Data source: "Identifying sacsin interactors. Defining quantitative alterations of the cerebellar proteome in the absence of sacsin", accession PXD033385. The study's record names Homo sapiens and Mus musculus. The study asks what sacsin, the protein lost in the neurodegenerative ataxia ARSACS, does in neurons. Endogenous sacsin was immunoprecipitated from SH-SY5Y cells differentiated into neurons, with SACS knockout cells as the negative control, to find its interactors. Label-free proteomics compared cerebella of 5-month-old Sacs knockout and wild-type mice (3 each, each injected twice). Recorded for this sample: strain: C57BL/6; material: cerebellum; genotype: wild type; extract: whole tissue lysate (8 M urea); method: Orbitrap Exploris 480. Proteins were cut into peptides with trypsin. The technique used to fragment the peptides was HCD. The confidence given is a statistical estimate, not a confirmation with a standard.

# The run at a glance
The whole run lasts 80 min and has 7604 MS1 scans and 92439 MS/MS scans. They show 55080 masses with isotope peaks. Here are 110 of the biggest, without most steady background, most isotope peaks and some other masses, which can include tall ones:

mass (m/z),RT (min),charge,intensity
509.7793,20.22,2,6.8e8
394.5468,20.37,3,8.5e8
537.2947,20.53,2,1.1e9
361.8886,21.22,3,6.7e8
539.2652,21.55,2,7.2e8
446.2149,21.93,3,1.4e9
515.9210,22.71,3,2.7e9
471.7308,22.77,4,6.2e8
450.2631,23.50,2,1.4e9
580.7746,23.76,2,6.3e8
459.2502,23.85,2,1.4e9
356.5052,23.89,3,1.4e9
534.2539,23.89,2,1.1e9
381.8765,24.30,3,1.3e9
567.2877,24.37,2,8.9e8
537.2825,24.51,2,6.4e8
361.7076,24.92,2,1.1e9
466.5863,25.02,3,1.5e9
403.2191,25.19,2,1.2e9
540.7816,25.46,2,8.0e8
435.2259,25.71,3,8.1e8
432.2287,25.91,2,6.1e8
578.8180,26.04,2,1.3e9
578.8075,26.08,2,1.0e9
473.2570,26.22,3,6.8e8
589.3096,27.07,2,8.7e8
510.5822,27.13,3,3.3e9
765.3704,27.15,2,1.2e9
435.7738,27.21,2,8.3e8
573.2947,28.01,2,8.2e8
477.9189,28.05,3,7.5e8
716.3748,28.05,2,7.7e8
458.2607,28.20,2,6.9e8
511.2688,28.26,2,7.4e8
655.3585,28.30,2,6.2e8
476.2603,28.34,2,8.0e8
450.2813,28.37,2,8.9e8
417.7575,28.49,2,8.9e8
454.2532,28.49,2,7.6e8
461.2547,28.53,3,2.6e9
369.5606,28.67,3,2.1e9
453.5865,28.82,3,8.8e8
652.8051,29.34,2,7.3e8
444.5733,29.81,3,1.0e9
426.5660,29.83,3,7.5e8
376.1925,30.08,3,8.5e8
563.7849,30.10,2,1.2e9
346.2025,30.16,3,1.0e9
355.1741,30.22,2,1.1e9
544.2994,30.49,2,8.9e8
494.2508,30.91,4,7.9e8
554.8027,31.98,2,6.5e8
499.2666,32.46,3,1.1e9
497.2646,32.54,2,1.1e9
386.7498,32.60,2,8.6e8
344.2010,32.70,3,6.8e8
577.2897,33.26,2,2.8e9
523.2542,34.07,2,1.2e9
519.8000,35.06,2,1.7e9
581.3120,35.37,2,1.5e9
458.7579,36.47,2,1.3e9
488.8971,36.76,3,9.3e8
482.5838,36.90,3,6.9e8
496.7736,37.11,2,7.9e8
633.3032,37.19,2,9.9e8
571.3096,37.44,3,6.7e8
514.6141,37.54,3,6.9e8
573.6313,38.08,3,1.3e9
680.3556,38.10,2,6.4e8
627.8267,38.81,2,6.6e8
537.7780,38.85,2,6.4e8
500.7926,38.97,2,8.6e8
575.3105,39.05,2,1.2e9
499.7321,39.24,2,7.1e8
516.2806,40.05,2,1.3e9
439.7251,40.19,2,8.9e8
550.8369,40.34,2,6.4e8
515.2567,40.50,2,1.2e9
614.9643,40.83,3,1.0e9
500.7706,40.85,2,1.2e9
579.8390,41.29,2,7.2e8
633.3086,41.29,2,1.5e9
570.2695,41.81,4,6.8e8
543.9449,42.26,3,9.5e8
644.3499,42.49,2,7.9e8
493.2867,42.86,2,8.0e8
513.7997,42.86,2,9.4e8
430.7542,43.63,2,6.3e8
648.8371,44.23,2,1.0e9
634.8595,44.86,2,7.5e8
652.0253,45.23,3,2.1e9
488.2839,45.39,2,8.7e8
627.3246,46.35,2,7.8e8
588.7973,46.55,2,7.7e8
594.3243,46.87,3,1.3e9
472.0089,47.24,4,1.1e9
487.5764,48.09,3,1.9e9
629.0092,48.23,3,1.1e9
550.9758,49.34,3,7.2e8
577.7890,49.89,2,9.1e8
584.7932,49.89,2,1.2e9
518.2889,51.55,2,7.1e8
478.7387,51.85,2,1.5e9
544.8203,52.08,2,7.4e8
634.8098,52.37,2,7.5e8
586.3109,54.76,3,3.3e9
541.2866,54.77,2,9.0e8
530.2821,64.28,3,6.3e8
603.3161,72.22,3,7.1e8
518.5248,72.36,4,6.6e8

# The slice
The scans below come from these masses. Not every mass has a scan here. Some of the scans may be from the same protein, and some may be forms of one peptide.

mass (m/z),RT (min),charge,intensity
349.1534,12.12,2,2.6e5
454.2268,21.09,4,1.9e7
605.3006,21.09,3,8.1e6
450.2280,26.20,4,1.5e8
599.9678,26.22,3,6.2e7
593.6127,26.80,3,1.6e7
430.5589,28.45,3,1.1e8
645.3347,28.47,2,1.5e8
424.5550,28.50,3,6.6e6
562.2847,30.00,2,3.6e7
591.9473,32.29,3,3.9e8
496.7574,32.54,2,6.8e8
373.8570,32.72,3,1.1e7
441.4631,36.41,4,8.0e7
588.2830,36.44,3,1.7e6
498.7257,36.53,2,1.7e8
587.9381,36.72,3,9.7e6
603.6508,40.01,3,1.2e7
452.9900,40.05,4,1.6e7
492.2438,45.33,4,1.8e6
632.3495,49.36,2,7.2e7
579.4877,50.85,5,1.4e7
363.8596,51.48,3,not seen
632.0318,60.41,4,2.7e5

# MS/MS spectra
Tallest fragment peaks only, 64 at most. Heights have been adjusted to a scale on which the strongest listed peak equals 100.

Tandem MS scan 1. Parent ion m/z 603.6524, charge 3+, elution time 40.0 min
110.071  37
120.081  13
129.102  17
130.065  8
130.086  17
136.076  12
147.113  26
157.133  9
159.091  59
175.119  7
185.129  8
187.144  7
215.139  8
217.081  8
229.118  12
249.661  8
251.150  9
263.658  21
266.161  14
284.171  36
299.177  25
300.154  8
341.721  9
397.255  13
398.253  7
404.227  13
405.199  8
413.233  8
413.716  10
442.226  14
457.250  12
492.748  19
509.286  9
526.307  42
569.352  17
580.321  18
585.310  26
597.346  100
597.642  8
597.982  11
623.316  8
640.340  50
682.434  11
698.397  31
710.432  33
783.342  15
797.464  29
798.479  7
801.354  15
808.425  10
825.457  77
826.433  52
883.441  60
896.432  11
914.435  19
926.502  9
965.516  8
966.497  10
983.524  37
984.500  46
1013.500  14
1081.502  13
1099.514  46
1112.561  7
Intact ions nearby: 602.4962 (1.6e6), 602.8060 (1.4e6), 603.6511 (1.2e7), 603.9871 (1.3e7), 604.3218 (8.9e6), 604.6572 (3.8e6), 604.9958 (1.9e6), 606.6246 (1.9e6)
Ions assigned:
110.071,immonium H
129.102,y1-H2O
130.086,y1-NH3
147.113,y1
157.133,int AL-CO
159.091,immonium W
185.129,int AL
217.081,int DT
229.118,int LD
263.658,b4^2
266.161,y2-H2O
284.171,y2
299.177,b5^2
300.154,int ALD
397.255,y3
398.253,b3
404.227,b7-H2O^2
405.199,y6-NH3^2
413.233,b7^2
413.716,y6^2
442.226,y7^2
492.748,y8^2
509.286,b4-NH3
526.307,b4
569.352,a5
580.321,b5-NH3
585.310,b10^2
597.346,b5
597.642,prec-H2O^3
597.982,prec-NH3^3
623.316,y5-NH3
640.340,y5
682.434,a6
710.432,b6
808.425,b7-NH3
825.457,b7
883.441,y7
926.502,b8
965.516,b9-H2O
966.497,b9-NH3
983.524,b9
1081.502,y9-H2O
1099.514,y9
Matches:
1. QRLQALDTGWNELHK	very high
Probably co-isolated: LHQYDGSIVVIQNPAR, 3+, precursor 603.99. Ions: y1 175.119, b2 251.150, y4 457.250, y6 698.397, y7 797.464, b7 801.354, b8 914.435, b9 1013.500

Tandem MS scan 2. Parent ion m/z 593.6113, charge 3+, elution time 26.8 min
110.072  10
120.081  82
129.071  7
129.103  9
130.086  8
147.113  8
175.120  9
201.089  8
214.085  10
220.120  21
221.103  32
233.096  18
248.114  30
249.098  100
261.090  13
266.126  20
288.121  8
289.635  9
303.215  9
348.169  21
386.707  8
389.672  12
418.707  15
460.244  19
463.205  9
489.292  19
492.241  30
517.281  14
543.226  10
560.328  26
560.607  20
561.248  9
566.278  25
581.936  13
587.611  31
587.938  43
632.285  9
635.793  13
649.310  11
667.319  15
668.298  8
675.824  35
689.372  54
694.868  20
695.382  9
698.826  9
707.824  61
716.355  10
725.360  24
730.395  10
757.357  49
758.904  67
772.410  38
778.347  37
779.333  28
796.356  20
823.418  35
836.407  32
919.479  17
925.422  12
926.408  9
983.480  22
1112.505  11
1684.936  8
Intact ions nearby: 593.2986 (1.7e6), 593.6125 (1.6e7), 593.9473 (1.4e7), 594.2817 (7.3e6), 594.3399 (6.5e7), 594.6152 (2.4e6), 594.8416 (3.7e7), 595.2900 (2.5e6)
Ions assigned:
110.072,immonium H
120.081,immonium F
129.103,y1-H2O
130.086,y1-NH3
147.113,y1
248.114,b2-H2O
249.098,b2-NH3
266.126,b2
288.121,int SAE
289.635,b6-H2O^2
303.215,y2
348.169,b3-NH3
386.707,y6-CH4SO^2
418.707,y6^2
460.244,y7-CH4SO^2
489.292,y3
492.241,y7^2
560.328,y4
587.611,prec-H2O^3
587.938,prec-NH3^3
635.793,y10^2
649.310,b7-H2O
667.319,b7
675.824,y12-CH4SO^2
689.372,y5
707.824,y12^2
725.360,y13-CH4SO^2
757.357,y13^2
772.410,y6-CH4SO
778.347,b8-H2O
779.333,b8-NH3
796.356,b8
836.407,y6
919.479,y7-CH4SO
925.422,b9-H2O
983.480,y7
Matches:
1. QHVGSSAEFM[+15.9949]EAWRK	very high

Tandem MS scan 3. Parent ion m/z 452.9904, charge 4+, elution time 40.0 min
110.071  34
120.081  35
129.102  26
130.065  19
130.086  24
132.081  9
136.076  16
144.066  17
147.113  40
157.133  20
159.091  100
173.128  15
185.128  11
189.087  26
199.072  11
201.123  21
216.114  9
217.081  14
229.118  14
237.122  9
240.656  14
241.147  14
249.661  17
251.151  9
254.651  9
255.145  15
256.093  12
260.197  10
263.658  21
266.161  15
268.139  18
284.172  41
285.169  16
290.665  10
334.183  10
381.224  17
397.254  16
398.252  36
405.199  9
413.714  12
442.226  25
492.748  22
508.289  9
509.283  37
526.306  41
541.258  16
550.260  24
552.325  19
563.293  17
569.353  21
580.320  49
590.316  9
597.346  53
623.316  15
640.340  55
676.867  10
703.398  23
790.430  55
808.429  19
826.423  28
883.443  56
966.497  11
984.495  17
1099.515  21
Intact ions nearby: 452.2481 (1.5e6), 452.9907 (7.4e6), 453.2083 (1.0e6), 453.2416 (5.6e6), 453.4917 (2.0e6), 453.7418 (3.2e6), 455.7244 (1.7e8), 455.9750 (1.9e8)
The same neutral mass as scan 1, at another charge and at about the same time. Recurring here: that scan's y2, y3, y5, y6^2, y7, y7^2, y8^2 and y9.
Ions assigned:
110.071,immonium H
129.102,y1-H2O
130.086,y1-NH3
147.113,y1
157.133,int AL-CO
159.091,immonium W
185.128,int AL
189.087,int DT-CO
199.072,int DT-H2O
201.123,int LD-CO
217.081,int DT
229.118,int LD
251.151,int LH
254.651,b4-H2O^2
255.145,b4-NH3^2
263.658,b4^2
266.161,y2-H2O
268.139,b2-NH3
284.172,y2
285.169,b2
290.665,b5-NH3^2
381.224,b3-NH3
397.254,y3
398.252,b3
405.199,y6-NH3^2
413.714,y6^2
442.226,y7^2
492.748,y8^2
508.289,y4-H2O
509.283,b4-NH3
526.306,b4
541.258,y9-H2O^2
550.260,y9^2
569.353,a5
580.320,b5-NH3
597.346,b5
623.316,y5-NH3
640.340,y5
808.429,b7-NH3
826.423,y6
883.443,y7
966.497,b9-NH3
984.495,y8
1099.515,y9
Matches:
1. QRLQALDTGWNELHK	very high

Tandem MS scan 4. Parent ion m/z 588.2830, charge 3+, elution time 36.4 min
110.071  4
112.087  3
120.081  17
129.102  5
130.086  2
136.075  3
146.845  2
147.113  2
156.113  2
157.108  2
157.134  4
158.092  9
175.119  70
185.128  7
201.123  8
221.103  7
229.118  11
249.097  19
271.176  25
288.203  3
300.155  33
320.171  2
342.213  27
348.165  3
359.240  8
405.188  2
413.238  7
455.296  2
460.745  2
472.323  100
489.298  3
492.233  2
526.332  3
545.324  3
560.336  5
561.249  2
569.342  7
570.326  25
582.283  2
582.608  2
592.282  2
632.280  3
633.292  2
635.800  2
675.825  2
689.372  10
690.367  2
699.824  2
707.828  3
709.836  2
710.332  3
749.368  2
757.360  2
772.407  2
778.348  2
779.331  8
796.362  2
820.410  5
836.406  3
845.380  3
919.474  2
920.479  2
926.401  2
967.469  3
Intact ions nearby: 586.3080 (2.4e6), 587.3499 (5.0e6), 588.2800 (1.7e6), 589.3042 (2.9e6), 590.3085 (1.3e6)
Compared with scan 2, the neutral mass is about 15.98 Da lighter. Shared peaks include scan 2's b8, y1, y3, y4 and y5. Moved by the same mass, divided by the ion's charge: scan 2's y6 to 820.410, y12^2 to 699.824, y13^2 to 749.368.
Ions assigned:
110.071,immonium H
112.087,immonium R-NH3
120.081,immonium F
129.102,y1-H2O
130.086,y1-NH3
147.113,y1
249.097,b2-NH3
348.165,b3-NH3
405.188,b4-NH3
489.298,y3
560.336,y4
582.283,prec-H2O^3
582.608,prec-NH3^3
689.372,y5
699.824,y12^2
749.368,y13^2
778.348,b8-H2O
779.331,b8-NH3
796.362,b8
820.410,y6
926.401,b9-NH3
967.469,y7
Matches:
1. QHVGSSAEFMEAWRK	very high

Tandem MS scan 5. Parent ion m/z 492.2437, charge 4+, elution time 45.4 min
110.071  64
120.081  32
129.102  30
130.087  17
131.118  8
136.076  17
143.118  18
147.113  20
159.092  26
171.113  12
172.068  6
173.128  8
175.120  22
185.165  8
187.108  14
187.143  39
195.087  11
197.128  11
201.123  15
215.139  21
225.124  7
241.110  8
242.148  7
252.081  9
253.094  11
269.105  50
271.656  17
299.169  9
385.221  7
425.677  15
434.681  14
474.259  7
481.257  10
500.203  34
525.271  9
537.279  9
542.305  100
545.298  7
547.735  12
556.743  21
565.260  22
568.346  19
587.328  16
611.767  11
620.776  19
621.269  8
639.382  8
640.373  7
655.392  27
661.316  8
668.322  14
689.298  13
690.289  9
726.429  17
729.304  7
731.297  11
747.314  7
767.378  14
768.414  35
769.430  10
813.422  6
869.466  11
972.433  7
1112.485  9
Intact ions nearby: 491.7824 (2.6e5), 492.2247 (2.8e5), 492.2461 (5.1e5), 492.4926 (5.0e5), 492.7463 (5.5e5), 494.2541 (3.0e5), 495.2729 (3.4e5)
Ions assigned:
110.071,immonium H
120.081,immonium F
143.118,int LG-CO
171.113,int LG
175.120,y1
241.110,a2
242.148,int IQ
253.094,int HD
269.105,b2
271.656,y5^2
385.221,y3-NH3
500.203,b8^2
542.305,y5
547.735,b9-H2O^2
556.743,b9^2
611.767,b10-H2O^2
620.776,b10^2
655.392,y6
726.429,y7
729.304,b6-H2O
747.314,b6
1112.485,b9
Matches:
1. MHTTFEHDIQALGT[-18.0106]QVR	high

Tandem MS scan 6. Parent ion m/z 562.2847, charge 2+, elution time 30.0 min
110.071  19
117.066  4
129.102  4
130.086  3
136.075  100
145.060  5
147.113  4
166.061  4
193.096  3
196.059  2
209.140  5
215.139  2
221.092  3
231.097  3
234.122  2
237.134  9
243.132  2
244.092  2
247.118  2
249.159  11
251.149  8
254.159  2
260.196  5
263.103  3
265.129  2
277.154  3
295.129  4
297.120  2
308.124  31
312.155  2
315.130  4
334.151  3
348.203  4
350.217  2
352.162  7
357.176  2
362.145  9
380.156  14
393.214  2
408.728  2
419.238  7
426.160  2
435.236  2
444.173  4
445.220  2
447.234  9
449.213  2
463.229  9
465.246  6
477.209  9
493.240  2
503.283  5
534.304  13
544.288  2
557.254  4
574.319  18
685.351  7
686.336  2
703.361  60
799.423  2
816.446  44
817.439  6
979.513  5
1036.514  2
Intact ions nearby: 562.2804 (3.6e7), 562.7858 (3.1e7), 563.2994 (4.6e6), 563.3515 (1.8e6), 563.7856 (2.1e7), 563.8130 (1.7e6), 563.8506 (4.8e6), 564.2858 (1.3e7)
Ions assigned:
117.066,a2
129.102,y1-H2O
130.086,y1-NH3
136.075,immonium Y
145.060,b2
147.113,y1
193.096,int GY-CO
215.139,int IE-CO
221.092,int GY
243.132,int IE
244.092,int NE
249.159,int YI-CO
260.196,y2
277.154,int YI
297.120,int EAN-H2O
308.124,b3
315.130,int EAN
357.176,int NEL
408.728,y7^2
444.173,int EANE
503.283,y4
574.319,y5
685.351,y6-H2O
686.336,y6-NH3
703.361,y6
799.423,y7-NH3
816.446,y7
979.513,y8
Matches:
1. SGYIEANELK	very high

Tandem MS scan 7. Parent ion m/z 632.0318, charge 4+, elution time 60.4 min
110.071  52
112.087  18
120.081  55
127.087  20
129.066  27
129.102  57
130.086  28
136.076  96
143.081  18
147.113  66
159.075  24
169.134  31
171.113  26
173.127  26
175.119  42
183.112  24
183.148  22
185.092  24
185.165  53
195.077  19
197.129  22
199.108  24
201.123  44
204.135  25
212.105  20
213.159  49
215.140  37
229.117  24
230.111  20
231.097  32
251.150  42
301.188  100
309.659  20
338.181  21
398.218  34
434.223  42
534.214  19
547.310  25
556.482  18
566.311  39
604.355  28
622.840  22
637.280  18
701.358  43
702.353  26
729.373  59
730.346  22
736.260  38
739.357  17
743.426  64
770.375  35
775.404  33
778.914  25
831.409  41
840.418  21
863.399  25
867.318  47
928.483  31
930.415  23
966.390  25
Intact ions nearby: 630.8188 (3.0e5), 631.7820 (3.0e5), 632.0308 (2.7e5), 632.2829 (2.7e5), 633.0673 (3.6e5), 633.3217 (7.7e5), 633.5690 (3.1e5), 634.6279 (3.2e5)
Ions assigned:
112.087,immonium R-NH3
120.081,immonium F
136.076,immonium Y
175.119,y1
534.214,b4
566.311,y4
729.373,y5
840.418,y6-NH3
867.318,b7
928.483,y7
966.390,b8
Matches:
1. MRDMGEM[+15.9949]VTQGQTDAQYMFLR isolated at M+1	low
2. MRDM[+15.9949]GEMVTQGQTDAQYMFLR isolated at M+1	very low
3. M[+15.9949]RDMGEMVTQGQTDAQYMFLR isolated at M+1	very low
These differ only in where the modification sits.

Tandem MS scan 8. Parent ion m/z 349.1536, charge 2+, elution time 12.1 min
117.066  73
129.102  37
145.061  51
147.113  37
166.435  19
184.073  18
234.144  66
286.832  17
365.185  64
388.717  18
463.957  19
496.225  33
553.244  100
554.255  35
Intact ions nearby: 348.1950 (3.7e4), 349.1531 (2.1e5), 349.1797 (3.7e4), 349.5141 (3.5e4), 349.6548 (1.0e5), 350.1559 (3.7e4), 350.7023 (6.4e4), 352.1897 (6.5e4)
Ions assigned:
117.066,a2
129.102,y1-H2O
145.061,b2
147.113,y1
184.073,b3-H2O
234.144,y2
365.185,y3
496.225,y4
553.244,y5
Matches:
1. GSGMMSK	very high

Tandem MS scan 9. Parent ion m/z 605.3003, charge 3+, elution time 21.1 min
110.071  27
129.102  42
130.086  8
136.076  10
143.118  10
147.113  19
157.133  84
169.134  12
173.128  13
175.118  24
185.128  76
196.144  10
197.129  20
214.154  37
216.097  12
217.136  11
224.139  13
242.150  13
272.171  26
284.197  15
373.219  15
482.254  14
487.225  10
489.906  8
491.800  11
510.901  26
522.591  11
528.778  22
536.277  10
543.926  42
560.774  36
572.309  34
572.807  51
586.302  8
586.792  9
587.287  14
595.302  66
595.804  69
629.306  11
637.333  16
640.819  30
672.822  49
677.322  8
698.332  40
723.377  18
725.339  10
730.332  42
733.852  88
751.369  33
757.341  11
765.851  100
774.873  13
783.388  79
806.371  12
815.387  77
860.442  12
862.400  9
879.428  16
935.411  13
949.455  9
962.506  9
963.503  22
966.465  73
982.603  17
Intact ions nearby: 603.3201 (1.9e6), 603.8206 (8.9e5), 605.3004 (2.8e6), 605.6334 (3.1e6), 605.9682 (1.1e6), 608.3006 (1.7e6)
Ions assigned:
110.071,immonium H
157.133,a2
175.118,y1
185.128,b2
284.197,b3
510.901,y13^3
528.778,y9-CH4SO^2
543.926,y14^3
560.774,y9^2
629.306,y10^2
640.819,y11-CH4SO^2
672.822,y11^2
698.332,y12-CH4SO^2
730.332,y12^2
733.852,y13-CH4SO^2
757.341,y13-NH3^2
765.851,y13^2
783.388,y14-CH4SO^2
815.387,y14^2
Matches:
1. ALVADSHPESERISM[+15.9949]R	high

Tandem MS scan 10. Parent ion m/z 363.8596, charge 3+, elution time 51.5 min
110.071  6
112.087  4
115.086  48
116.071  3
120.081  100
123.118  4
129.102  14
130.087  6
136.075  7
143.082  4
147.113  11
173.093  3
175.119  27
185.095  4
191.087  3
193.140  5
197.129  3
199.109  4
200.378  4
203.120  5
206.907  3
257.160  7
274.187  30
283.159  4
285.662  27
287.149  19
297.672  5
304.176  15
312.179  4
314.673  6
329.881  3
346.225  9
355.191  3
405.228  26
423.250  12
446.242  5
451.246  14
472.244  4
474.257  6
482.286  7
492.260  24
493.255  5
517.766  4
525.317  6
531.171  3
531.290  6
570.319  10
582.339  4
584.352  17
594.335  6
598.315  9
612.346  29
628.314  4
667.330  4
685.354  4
Ions assigned:
112.087,immonium R-NH3
120.081,immonium F
175.119,y1
203.120,y3^2
257.160,y2-NH3
274.187,y2
287.149,b2-NH3
304.176,b2
405.228,y3
423.250,a3
451.246,b3
474.257,y4-H2O
492.260,y4
570.319,a4
598.315,b4
667.330,b5-H2O
685.354,b5
Matches:
1. FRFFSMVR	very high

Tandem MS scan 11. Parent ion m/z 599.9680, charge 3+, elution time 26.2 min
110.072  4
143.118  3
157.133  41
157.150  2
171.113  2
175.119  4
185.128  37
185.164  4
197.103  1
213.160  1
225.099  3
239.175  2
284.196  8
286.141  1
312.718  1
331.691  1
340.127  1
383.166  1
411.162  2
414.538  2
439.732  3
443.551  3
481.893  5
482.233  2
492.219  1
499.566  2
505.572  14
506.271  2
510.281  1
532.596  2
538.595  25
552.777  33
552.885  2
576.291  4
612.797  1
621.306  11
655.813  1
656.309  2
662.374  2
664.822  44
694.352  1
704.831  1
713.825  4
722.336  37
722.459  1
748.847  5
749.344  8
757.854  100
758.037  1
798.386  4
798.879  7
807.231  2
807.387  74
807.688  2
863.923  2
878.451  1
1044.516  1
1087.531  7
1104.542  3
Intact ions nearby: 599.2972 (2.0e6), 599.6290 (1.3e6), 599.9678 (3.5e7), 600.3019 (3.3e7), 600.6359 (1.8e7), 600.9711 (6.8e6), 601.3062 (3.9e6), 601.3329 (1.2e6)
Relative to scan 9, the neutral mass is about 16.00 Da lighter. Recurring here: that scan's b2, b3 and y1. Shifted by that mass, divided by the ion's charge: that scan's y9^2 to 552.777, y10^2 to 621.306, y11^2 to 664.822, y12^2 to 722.336, y13^2 to 757.854.
Ions assigned:
110.072,immonium H
143.118,int VA-CO
157.133,a2
171.113,int VA
175.119,y1
185.128,b2
185.164,int LV-CO
197.103,int SH-CO
213.160,int LV
225.099,int SH
284.196,b3
286.141,int VAD
331.691,y5^2
340.127,int DSH
411.162,int ADSH
439.732,y7^2
505.572,y13^3
506.271,y4
538.595,y14^3
552.777,y9^2
576.291,y15^3
612.797,y10-NH3^2
621.306,y10^2
655.813,y11-H2O^2
656.309,y11-NH3^2
662.374,y5
664.822,y11^2
694.352,b7
713.825,y12-NH3^2
722.336,y12^2
748.847,y13-H2O^2
749.344,y13-NH3^2
757.854,y13^2
798.386,y14-H2O^2
798.879,y14-NH3^2
807.387,y14^2
863.923,y15^2
878.451,y7
1104.542,y9
Matches:
1. ALVADSHPESERISMR	very high

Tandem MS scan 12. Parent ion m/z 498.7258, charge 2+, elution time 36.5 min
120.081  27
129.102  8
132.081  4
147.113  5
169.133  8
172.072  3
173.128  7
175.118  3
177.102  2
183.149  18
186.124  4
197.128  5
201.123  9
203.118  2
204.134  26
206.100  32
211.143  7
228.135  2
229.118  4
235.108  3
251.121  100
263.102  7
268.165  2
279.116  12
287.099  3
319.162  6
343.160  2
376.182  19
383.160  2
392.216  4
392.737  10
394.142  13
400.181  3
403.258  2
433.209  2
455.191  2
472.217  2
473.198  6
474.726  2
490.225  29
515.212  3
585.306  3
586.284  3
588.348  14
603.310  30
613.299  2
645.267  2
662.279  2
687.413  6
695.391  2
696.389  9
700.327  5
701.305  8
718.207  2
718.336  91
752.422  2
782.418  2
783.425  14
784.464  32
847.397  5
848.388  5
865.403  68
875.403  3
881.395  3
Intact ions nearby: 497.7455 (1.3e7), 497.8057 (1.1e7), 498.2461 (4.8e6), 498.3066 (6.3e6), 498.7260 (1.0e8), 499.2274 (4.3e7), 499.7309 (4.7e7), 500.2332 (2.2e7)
Ions assigned:
120.081,immonium F
129.102,y1-H2O
147.113,y1
172.072,int NG
186.124,y2-H2O
201.123,int DL-CO
204.134,y2
228.135,int LN
229.118,int DL
235.108,int FD-CO
251.121,a2
263.102,int FD
279.116,b2
287.099,int NGD
319.162,y3
343.160,int DLN
376.182,y4
394.142,b3
400.181,int DLNG
433.209,y8^2
472.217,y5-H2O
473.198,y5-NH3
490.225,y5
586.284,y6-NH3
603.310,y6
700.327,y7-H2O
701.305,y7-NH3
718.336,y7
847.397,y8-H2O
865.403,y8
Matches:
1. MFDLNGDGK	very high

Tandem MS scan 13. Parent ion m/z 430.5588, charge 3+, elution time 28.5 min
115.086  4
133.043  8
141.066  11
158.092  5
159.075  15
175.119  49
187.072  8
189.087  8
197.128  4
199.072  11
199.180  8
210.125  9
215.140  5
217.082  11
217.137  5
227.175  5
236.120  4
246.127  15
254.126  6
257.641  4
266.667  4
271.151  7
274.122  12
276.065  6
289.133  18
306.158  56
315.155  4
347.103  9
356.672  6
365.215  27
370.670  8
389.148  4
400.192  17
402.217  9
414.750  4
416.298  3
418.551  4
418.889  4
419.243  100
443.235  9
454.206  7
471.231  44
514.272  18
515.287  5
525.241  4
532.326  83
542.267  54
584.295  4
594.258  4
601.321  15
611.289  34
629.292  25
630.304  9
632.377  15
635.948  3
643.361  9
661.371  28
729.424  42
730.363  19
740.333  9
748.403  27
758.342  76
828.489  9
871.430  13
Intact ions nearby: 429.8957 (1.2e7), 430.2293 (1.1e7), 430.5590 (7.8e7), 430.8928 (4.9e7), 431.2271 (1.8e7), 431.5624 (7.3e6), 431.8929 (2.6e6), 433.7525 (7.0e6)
Ions assigned:
141.066,int AS-H2O
158.092,y1-NH3
159.075,int AS
175.119,y1
189.087,int SE-CO
199.072,int SE-H2O
199.180,int LL-CO
210.125,y3^2
217.082,int SE
227.175,int LL
236.120,b4^2
254.126,b2-NH3
266.667,y4^2
271.151,b2
289.133,y2-NH3
306.158,y2
315.155,b6^2
370.670,b7-H2O^2
400.192,b3
402.217,y3-NH3
419.243,y3
443.235,a4
454.206,b4-NH3
471.231,b4
514.272,a5
525.241,b5-NH3
532.326,y4
542.267,b5
611.289,b6-H2O
629.292,b6
643.361,y5-H2O
661.371,y5
740.333,b7-H2O
748.403,y6
758.342,b7
871.430,b8
Matches:
1. NREAASELLMR	very high
Probably co-isolated: ADC[+57.0215]LVPSEIRK, 3+, precursor 429.89. Ions: b2 187.072, b3 347.103, y3 416.298, y6 729.424, y7 828.489

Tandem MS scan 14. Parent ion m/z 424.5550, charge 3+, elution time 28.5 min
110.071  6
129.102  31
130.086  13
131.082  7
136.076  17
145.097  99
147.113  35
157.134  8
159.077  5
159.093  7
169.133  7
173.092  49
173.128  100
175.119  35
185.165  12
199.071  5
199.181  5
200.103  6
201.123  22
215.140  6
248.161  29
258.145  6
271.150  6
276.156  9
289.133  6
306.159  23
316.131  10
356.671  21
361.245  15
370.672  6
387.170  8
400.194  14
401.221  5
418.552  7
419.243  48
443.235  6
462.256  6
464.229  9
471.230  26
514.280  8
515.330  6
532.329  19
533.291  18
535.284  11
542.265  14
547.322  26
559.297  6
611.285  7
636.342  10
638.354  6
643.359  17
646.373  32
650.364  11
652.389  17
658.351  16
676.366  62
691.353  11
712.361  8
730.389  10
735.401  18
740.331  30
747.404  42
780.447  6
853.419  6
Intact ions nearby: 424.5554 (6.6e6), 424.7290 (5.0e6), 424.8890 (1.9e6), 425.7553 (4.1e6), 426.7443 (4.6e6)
Ions assigned:
175.119,y1
271.150,b2
289.133,y2-NH3
306.159,y2
370.672,b7^2
400.194,b3
401.221,y7^2
418.552,prec-H2O^3
419.243,y3
443.235,a4
471.230,b4
532.329,y4
542.265,b5
611.285,b6-H2O
643.359,y5
730.389,y6
740.331,b7
853.419,b8
Matches:
1. NREAASE[-18.0106]LLMR	low
2. NREAAS[-18.0106]ELLMR	low
These differ only in where the modification sits.

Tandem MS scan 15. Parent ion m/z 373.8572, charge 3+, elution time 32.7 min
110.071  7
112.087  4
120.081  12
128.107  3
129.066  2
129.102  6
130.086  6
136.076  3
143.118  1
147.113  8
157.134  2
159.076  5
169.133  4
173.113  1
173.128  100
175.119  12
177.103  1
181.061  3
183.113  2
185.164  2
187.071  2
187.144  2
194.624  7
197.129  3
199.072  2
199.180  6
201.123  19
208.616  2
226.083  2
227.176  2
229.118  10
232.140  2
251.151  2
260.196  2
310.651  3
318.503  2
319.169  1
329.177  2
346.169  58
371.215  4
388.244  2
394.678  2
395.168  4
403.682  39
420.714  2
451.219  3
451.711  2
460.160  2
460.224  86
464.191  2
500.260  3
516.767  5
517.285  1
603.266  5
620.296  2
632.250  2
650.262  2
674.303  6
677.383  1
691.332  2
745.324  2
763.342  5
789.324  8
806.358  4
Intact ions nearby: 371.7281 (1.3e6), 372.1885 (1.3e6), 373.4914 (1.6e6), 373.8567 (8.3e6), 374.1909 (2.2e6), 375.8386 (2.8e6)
Ions assigned:
112.087,immonium R-NH3
159.076,int DA-CO
173.128,a2
175.119,y1
183.113,b2-H2O
187.071,int DA
194.624,y3^2
199.180,int LL-CO
201.123,b2
227.176,int LL
229.118,int LD
310.651,y5^2
346.169,y6^2
371.215,y3-NH3
388.244,y3
394.678,y7-H2O^2
395.168,y7-NH3^2
403.682,y7^2
451.219,y8-H2O^2
451.711,y8-NH3^2
460.224,y8^2
500.260,y4-NH3
516.767,y9^2
517.285,y4
603.266,y5-NH3
620.296,y5
674.303,y6-NH3
691.332,y6
789.324,y7-NH3
806.358,y7
Matches:
1. SLLDACEGRR	very high

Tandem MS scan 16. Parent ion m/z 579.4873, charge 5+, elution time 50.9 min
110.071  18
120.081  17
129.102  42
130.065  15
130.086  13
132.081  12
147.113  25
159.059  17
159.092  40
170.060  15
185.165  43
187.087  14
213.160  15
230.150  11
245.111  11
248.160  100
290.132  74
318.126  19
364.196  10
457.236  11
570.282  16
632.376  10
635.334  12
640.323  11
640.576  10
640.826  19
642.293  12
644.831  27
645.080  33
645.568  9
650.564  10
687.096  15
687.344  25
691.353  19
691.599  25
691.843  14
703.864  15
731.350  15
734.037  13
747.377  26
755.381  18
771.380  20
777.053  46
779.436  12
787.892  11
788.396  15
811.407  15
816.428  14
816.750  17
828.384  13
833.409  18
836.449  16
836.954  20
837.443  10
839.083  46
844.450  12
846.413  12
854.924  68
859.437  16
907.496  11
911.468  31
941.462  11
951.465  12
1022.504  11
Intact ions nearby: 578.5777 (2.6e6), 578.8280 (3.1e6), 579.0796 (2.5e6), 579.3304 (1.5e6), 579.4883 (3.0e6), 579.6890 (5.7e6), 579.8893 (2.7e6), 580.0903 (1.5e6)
Ions assigned:
110.071,immonium H
120.081,immonium F
129.102,y1-H2O
130.086,y1-NH3
147.113,y1
159.092,immonium W
230.150,y2-H2O
248.160,y2
290.132,a2
318.126,b2
570.282,y14^3
632.376,y5
635.334,y10^2
691.843,b11-H2O^2
703.864,y11^2
747.377,y12^2
779.436,y6
811.407,y13^2
816.428,y20^3
846.413,y14-NH3^2
854.924,y14^2
859.437,y21^3
907.496,y7
911.468,y15^2
Matches:
1. MWENRQNLLSQSHAYQQFLRDTK	very high

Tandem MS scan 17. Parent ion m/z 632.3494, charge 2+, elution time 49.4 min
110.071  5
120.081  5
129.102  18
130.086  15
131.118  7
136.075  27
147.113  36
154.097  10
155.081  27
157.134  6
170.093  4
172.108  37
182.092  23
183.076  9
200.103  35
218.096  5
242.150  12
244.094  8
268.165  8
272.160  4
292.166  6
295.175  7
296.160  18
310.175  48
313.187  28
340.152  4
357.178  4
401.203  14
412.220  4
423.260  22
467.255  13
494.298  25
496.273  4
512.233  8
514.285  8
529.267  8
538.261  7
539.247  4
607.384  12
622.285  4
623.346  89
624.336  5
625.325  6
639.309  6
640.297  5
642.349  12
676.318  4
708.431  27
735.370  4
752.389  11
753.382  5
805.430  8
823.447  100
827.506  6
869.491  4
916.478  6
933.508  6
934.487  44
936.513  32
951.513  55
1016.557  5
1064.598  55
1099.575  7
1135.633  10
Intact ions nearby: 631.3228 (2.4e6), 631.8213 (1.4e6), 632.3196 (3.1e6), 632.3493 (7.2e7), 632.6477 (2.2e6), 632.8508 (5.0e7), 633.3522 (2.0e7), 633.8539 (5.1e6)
Ions assigned:
129.102,y1-H2O
130.086,y1-NH3
136.075,immonium Y
147.113,y1
172.108,a2
182.092,b2-H2O
183.076,b2-NH3
200.103,b2
242.150,int LQ
244.094,int QD
292.166,y2-H2O
295.175,b3-H2O
296.160,b3-NH3
310.175,y2
313.187,b3
357.178,int LQD
401.203,int DTLA
423.260,y3
467.255,y8-H2O^2
494.298,y4
538.261,b5-H2O
539.247,b5-NH3
607.384,y5
623.346,prec-H2O^2
639.309,b6-H2O
640.297,b6-NH3
708.431,y6
752.389,b7-H2O
753.382,b7-NH3
823.447,y7
933.508,y8-H2O
934.487,y8-NH3
936.513,b9-H2O
951.513,y8
1064.598,y9
1099.575,b10-H2O
1135.633,y10
Matches:
1. QALQDTLALYK	very high

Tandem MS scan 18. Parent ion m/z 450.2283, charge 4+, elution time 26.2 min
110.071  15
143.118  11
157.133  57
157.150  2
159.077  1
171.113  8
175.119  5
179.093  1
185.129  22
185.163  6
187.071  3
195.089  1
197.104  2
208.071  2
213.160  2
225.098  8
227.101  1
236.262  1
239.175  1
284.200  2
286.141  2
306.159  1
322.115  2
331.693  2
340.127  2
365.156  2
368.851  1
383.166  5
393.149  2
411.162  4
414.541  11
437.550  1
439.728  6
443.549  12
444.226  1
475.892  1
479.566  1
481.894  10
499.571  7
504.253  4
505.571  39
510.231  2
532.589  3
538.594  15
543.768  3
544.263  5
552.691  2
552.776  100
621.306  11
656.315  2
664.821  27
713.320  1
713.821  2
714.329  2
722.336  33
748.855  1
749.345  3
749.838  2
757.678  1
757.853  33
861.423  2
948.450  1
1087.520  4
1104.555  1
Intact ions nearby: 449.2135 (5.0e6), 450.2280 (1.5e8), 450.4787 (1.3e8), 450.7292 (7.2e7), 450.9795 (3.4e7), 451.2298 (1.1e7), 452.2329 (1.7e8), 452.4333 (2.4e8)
Same neutral mass as scan 11, in a different charge state and at about the same time. Recurring here: scan 11's y9, y9^2, y10^2, y11^2, y12^2, y13^2, y13^3 and y14^3.
Ions assigned:
110.071,immonium H
143.118,int VA-CO
157.133,a2
159.077,int AD-CO
171.113,int VA
175.119,y1
185.129,b2
185.163,int LV-CO
187.071,int AD
197.104,int SH-CO
213.160,int LV
225.098,int SH
227.101,int PE
284.200,b3
286.141,int VAD
306.159,y2
322.115,int DSH-H2O
331.693,y5^2
340.127,int DSH
368.851,y9^3
411.162,int ADSH
414.541,y10^3
439.728,y7^2
443.549,y11^3
481.894,y12^3
505.571,y13^3
538.594,y14^3
543.768,y9-H2O^2
544.263,y9-NH3^2
552.776,y9^2
621.306,y10^2
656.315,y11-NH3^2
664.821,y11^2
713.821,y12-NH3^2
714.329,y12-NH3^2+i
722.336,y12^2
748.855,y13-H2O^2
749.345,y13-NH3^2
757.853,y13^2
861.423,y7-NH3
1087.520,y9-NH3
1104.555,y9
Matches:
1. ALVADSHPESERISMR	very high

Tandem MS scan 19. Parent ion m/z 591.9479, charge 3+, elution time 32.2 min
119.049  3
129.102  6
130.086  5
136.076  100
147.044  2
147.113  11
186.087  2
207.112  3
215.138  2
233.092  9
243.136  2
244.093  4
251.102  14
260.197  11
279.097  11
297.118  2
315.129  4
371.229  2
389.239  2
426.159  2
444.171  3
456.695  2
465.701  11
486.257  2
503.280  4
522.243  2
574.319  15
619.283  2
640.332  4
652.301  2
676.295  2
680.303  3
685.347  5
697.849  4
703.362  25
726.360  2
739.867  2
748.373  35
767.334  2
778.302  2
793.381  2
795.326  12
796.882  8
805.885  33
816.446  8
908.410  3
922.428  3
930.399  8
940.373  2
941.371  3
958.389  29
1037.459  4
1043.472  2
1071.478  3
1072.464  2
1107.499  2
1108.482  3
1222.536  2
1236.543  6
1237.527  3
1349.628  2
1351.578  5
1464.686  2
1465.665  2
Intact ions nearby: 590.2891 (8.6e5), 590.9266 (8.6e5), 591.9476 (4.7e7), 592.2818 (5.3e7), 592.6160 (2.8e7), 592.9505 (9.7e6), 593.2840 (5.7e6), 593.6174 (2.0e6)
Compared with scan 6, this peptide measures about 650.27 Da heavier. Shared peaks include that scan's y1, y2, y4, y5, y6 and y7. Moved by the same mass: that scan's b2 to 795.326 (b7 here), b3 to 958.389 (b8 here).
Ions assigned:
129.102,y1-H2O
130.086,y1-NH3
136.076,immonium Y
147.113,y1
186.087,int AN
243.136,y4-H2O^2
244.093,int NE
251.102,a2
260.197,y2
279.097,b2
297.118,int EAN-H2O
315.129,int EAN
371.229,y3-H2O
389.239,y3
444.171,int EANE
486.257,y4-NH3
503.280,y4
574.319,y5
640.332,y11^2
685.347,y6-H2O
697.849,y12^2
703.362,y6
748.373,y13^2
767.334,a7
778.302,b7-NH3
795.326,b7
796.882,y14-H2O^2
805.885,y14^2
816.446,y7
930.399,a8
940.373,b8-H2O
941.371,b8-NH3
958.389,b8
1043.472,a9
1071.478,b9
Matches:
1. YDTDRSGYIEANELK	very high

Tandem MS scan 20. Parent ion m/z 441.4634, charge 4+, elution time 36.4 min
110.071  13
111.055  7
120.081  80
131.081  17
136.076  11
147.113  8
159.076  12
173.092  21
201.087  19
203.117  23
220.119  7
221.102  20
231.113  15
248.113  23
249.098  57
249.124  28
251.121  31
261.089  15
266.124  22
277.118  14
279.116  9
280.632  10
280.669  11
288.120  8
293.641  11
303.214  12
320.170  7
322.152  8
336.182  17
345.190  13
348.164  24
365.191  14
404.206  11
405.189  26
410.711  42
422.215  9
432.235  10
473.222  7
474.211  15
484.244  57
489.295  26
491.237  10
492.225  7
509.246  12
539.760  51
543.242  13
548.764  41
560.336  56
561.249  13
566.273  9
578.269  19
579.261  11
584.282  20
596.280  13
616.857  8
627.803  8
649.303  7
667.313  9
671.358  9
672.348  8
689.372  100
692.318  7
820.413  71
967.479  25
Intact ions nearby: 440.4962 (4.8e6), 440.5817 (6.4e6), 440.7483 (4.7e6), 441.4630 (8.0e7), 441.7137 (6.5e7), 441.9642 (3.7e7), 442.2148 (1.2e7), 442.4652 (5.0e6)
The same neutral mass as scan 4, in a different charge state and at about the same time. The peaks in common include that scan's y1, y3, y4, y5, y6 and y7.
Ions assigned:
110.071,immonium H
120.081,immonium F
131.081,int SA-CO
147.113,y1
159.076,int SA
173.092,int AE-CO
201.087,int AE
248.113,b2-H2O
249.098,b2-NH3
249.124,int EF-CO
251.121,int FM-CO
261.089,int ME
266.124,b2
277.118,int EF
279.116,int FM
280.669,y4^2
288.120,int SAE
303.214,y2
336.182,y5-H2O^2
345.190,y5^2
348.164,b3-NH3
365.191,b3
404.206,b4-H2O
405.189,b4-NH3
410.711,y6^2
422.215,b4
484.244,y7^2
489.295,y3
491.237,b5-H2O
492.225,b5-NH3
509.246,b5
539.760,y8-H2O^2
548.764,y8^2
560.336,y4
578.269,b6-H2O
584.282,y9^2
596.280,b6
627.803,y10^2
649.303,b7-H2O
667.313,b7
671.358,y5-H2O
672.348,y5-NH3
689.372,y5
820.413,y6
967.479,y7
Matches:
1. QHVGSSAEFMEAWRK	very high

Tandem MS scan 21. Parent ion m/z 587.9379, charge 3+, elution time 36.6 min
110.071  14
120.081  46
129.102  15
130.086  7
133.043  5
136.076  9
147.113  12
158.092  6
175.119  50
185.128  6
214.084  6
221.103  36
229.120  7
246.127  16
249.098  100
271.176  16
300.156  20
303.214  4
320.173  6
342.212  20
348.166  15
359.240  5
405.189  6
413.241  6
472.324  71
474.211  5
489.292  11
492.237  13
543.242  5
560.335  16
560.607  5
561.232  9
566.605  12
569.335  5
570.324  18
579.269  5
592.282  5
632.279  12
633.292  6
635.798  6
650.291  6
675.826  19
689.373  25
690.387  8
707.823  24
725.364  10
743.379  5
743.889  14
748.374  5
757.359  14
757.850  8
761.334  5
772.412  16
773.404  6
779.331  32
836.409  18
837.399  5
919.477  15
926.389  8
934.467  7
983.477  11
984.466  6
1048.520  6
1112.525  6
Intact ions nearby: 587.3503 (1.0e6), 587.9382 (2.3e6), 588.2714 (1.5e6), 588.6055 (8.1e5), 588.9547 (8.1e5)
Against scan 2, the neutral mass is about 17.02 Da lighter. Shared peaks include scan 2's y4, y5, y6, y7, y7^2, y10^2, y12^2 and y13^2. Shifted by that mass: scan 2's b2 to 249.098, b7 to 650.291, b8 to 779.331.
Ions assigned:
110.071,immonium H
120.081,immonium F
129.102,y1-H2O
130.086,y1-NH3
147.113,y1
221.103,a2
249.098,b2
303.214,y2
320.173,a3
348.166,b3
405.189,b4
474.211,b5-H2O
489.292,y3
492.237,y7^2
560.335,y4
566.605,prec-CH4SO^3
592.282,y9^2
632.279,b7-H2O
635.798,y10^2
650.291,b7
675.826,y12-CH4SO^2
689.373,y5
707.823,y12^2
725.364,y13-CH4SO^2
757.359,y13^2
772.412,y6-CH4SO
779.331,b8
836.409,y6
919.477,y7-CH4SO
983.477,y7
1048.520,y8-CH4SO
1112.525,y8
Matches:
1. [-17.0265]-QHVGSSAEFM[+15.9949]EAWRK	very high

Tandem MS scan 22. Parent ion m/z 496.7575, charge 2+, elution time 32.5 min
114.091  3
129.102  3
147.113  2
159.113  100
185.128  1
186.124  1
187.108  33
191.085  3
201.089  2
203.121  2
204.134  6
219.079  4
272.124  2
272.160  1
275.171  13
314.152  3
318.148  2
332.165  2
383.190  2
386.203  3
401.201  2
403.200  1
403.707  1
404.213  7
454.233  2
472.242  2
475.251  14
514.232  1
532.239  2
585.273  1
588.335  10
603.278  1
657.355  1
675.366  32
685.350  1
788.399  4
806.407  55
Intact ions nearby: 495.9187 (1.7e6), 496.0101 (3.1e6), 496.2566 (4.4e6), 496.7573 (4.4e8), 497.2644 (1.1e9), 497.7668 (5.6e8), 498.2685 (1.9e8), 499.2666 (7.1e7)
Ions assigned:
129.102,y1-H2O
147.113,y1
159.113,a2
185.128,int LA
186.124,y2-H2O
187.108,b2
191.085,int MS-CO
201.089,int AE
204.134,y2
219.079,int MS
272.124,int AEA
272.160,int SLA
275.171,y3
314.152,int MSL-H2O
318.148,b3
332.165,int MSL
386.203,y4-H2O
401.201,int SLAE
403.200,int MSLA
403.707,y8^2
404.213,y4
475.251,y5
588.335,y6
657.355,y7-H2O
675.366,y7
788.399,y8-H2O
806.407,y8
Matches:
1. SVMSLAEAGK	very high

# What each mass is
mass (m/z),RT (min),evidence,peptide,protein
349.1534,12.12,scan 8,GSGMMSK,Calb2
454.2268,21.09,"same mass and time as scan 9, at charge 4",ALVADSHPESERISM[+15.9949]R,Sptbn1
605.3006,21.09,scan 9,ALVADSHPESERISM[+15.9949]R,Sptbn1
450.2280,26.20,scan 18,ALVADSHPESERISMR,Sptbn1
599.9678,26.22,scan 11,ALVADSHPESERISMR,Sptbn1
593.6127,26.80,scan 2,QHVGSSAEFM[+15.9949]EAWRK,Calb2
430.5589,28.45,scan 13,NREAASELLMR,Sptbn1
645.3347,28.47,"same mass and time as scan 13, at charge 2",NREAASELLMR,Sptbn1
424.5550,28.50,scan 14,NREAASE[-18.0106]LLMR (site uncertain),Sptbn1
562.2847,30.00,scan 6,SGYIEANELK,Calb2
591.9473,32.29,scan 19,YDTDRSGYIEANELK,Calb2
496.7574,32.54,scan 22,SVMSLAEAGK,Calb2
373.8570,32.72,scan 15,SLLDACEGRR,Sptbn1
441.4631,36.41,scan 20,QHVGSSAEFMEAWRK,Calb2
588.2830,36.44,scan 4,QHVGSSAEFMEAWRK,Calb2
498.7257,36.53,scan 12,MFDLNGDGK,Calb2
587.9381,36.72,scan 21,[-17.0265]-QHVGSSAEFM[+15.9949]EAWRK,Calb2
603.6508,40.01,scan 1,QRLQALDTGWNELHK,Sptbn1
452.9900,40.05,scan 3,QRLQALDTGWNELHK,Sptbn1
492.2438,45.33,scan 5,MHTTFEHDIQALGT[-18.0106]QVR,Sptbn1
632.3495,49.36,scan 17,QALQDTLALYK,Sptbn1
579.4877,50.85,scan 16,MWENRQNLLSQSHAYQQFLRDTK,Sptbn1
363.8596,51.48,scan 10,FRFFSMVR,Sptbn1 (or a close relative)
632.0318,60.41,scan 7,MRDMGEM[+15.9949]VTQGQTDAQYMFLR isolated at M+1 (site uncertain),Sptbn1

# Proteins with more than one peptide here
- Scans 1, 3, 5, 7, 9, 10, 11, 13, 14, 15, 16, 17 and 18: 9 peptides of Spectrin beta chain, non-erythrocytic 1 (Sptbn1, Q62261). These scans cover residues 843-853, 1121-1179, 1260-1270, 1657-1672, 1845-1861, 1895-1904 and 1914-1921 of its 2363 residues. 1 of the peptides could also come from a close relative.
- Scans 2, 4, 6, 8, 12, 19, 20, 21 and 22: 6 peptides of Calretinin (Calb2, Q08331). These scans cover residues 54-60, 104-133, 162-170 and 246-255 of its 271 residues.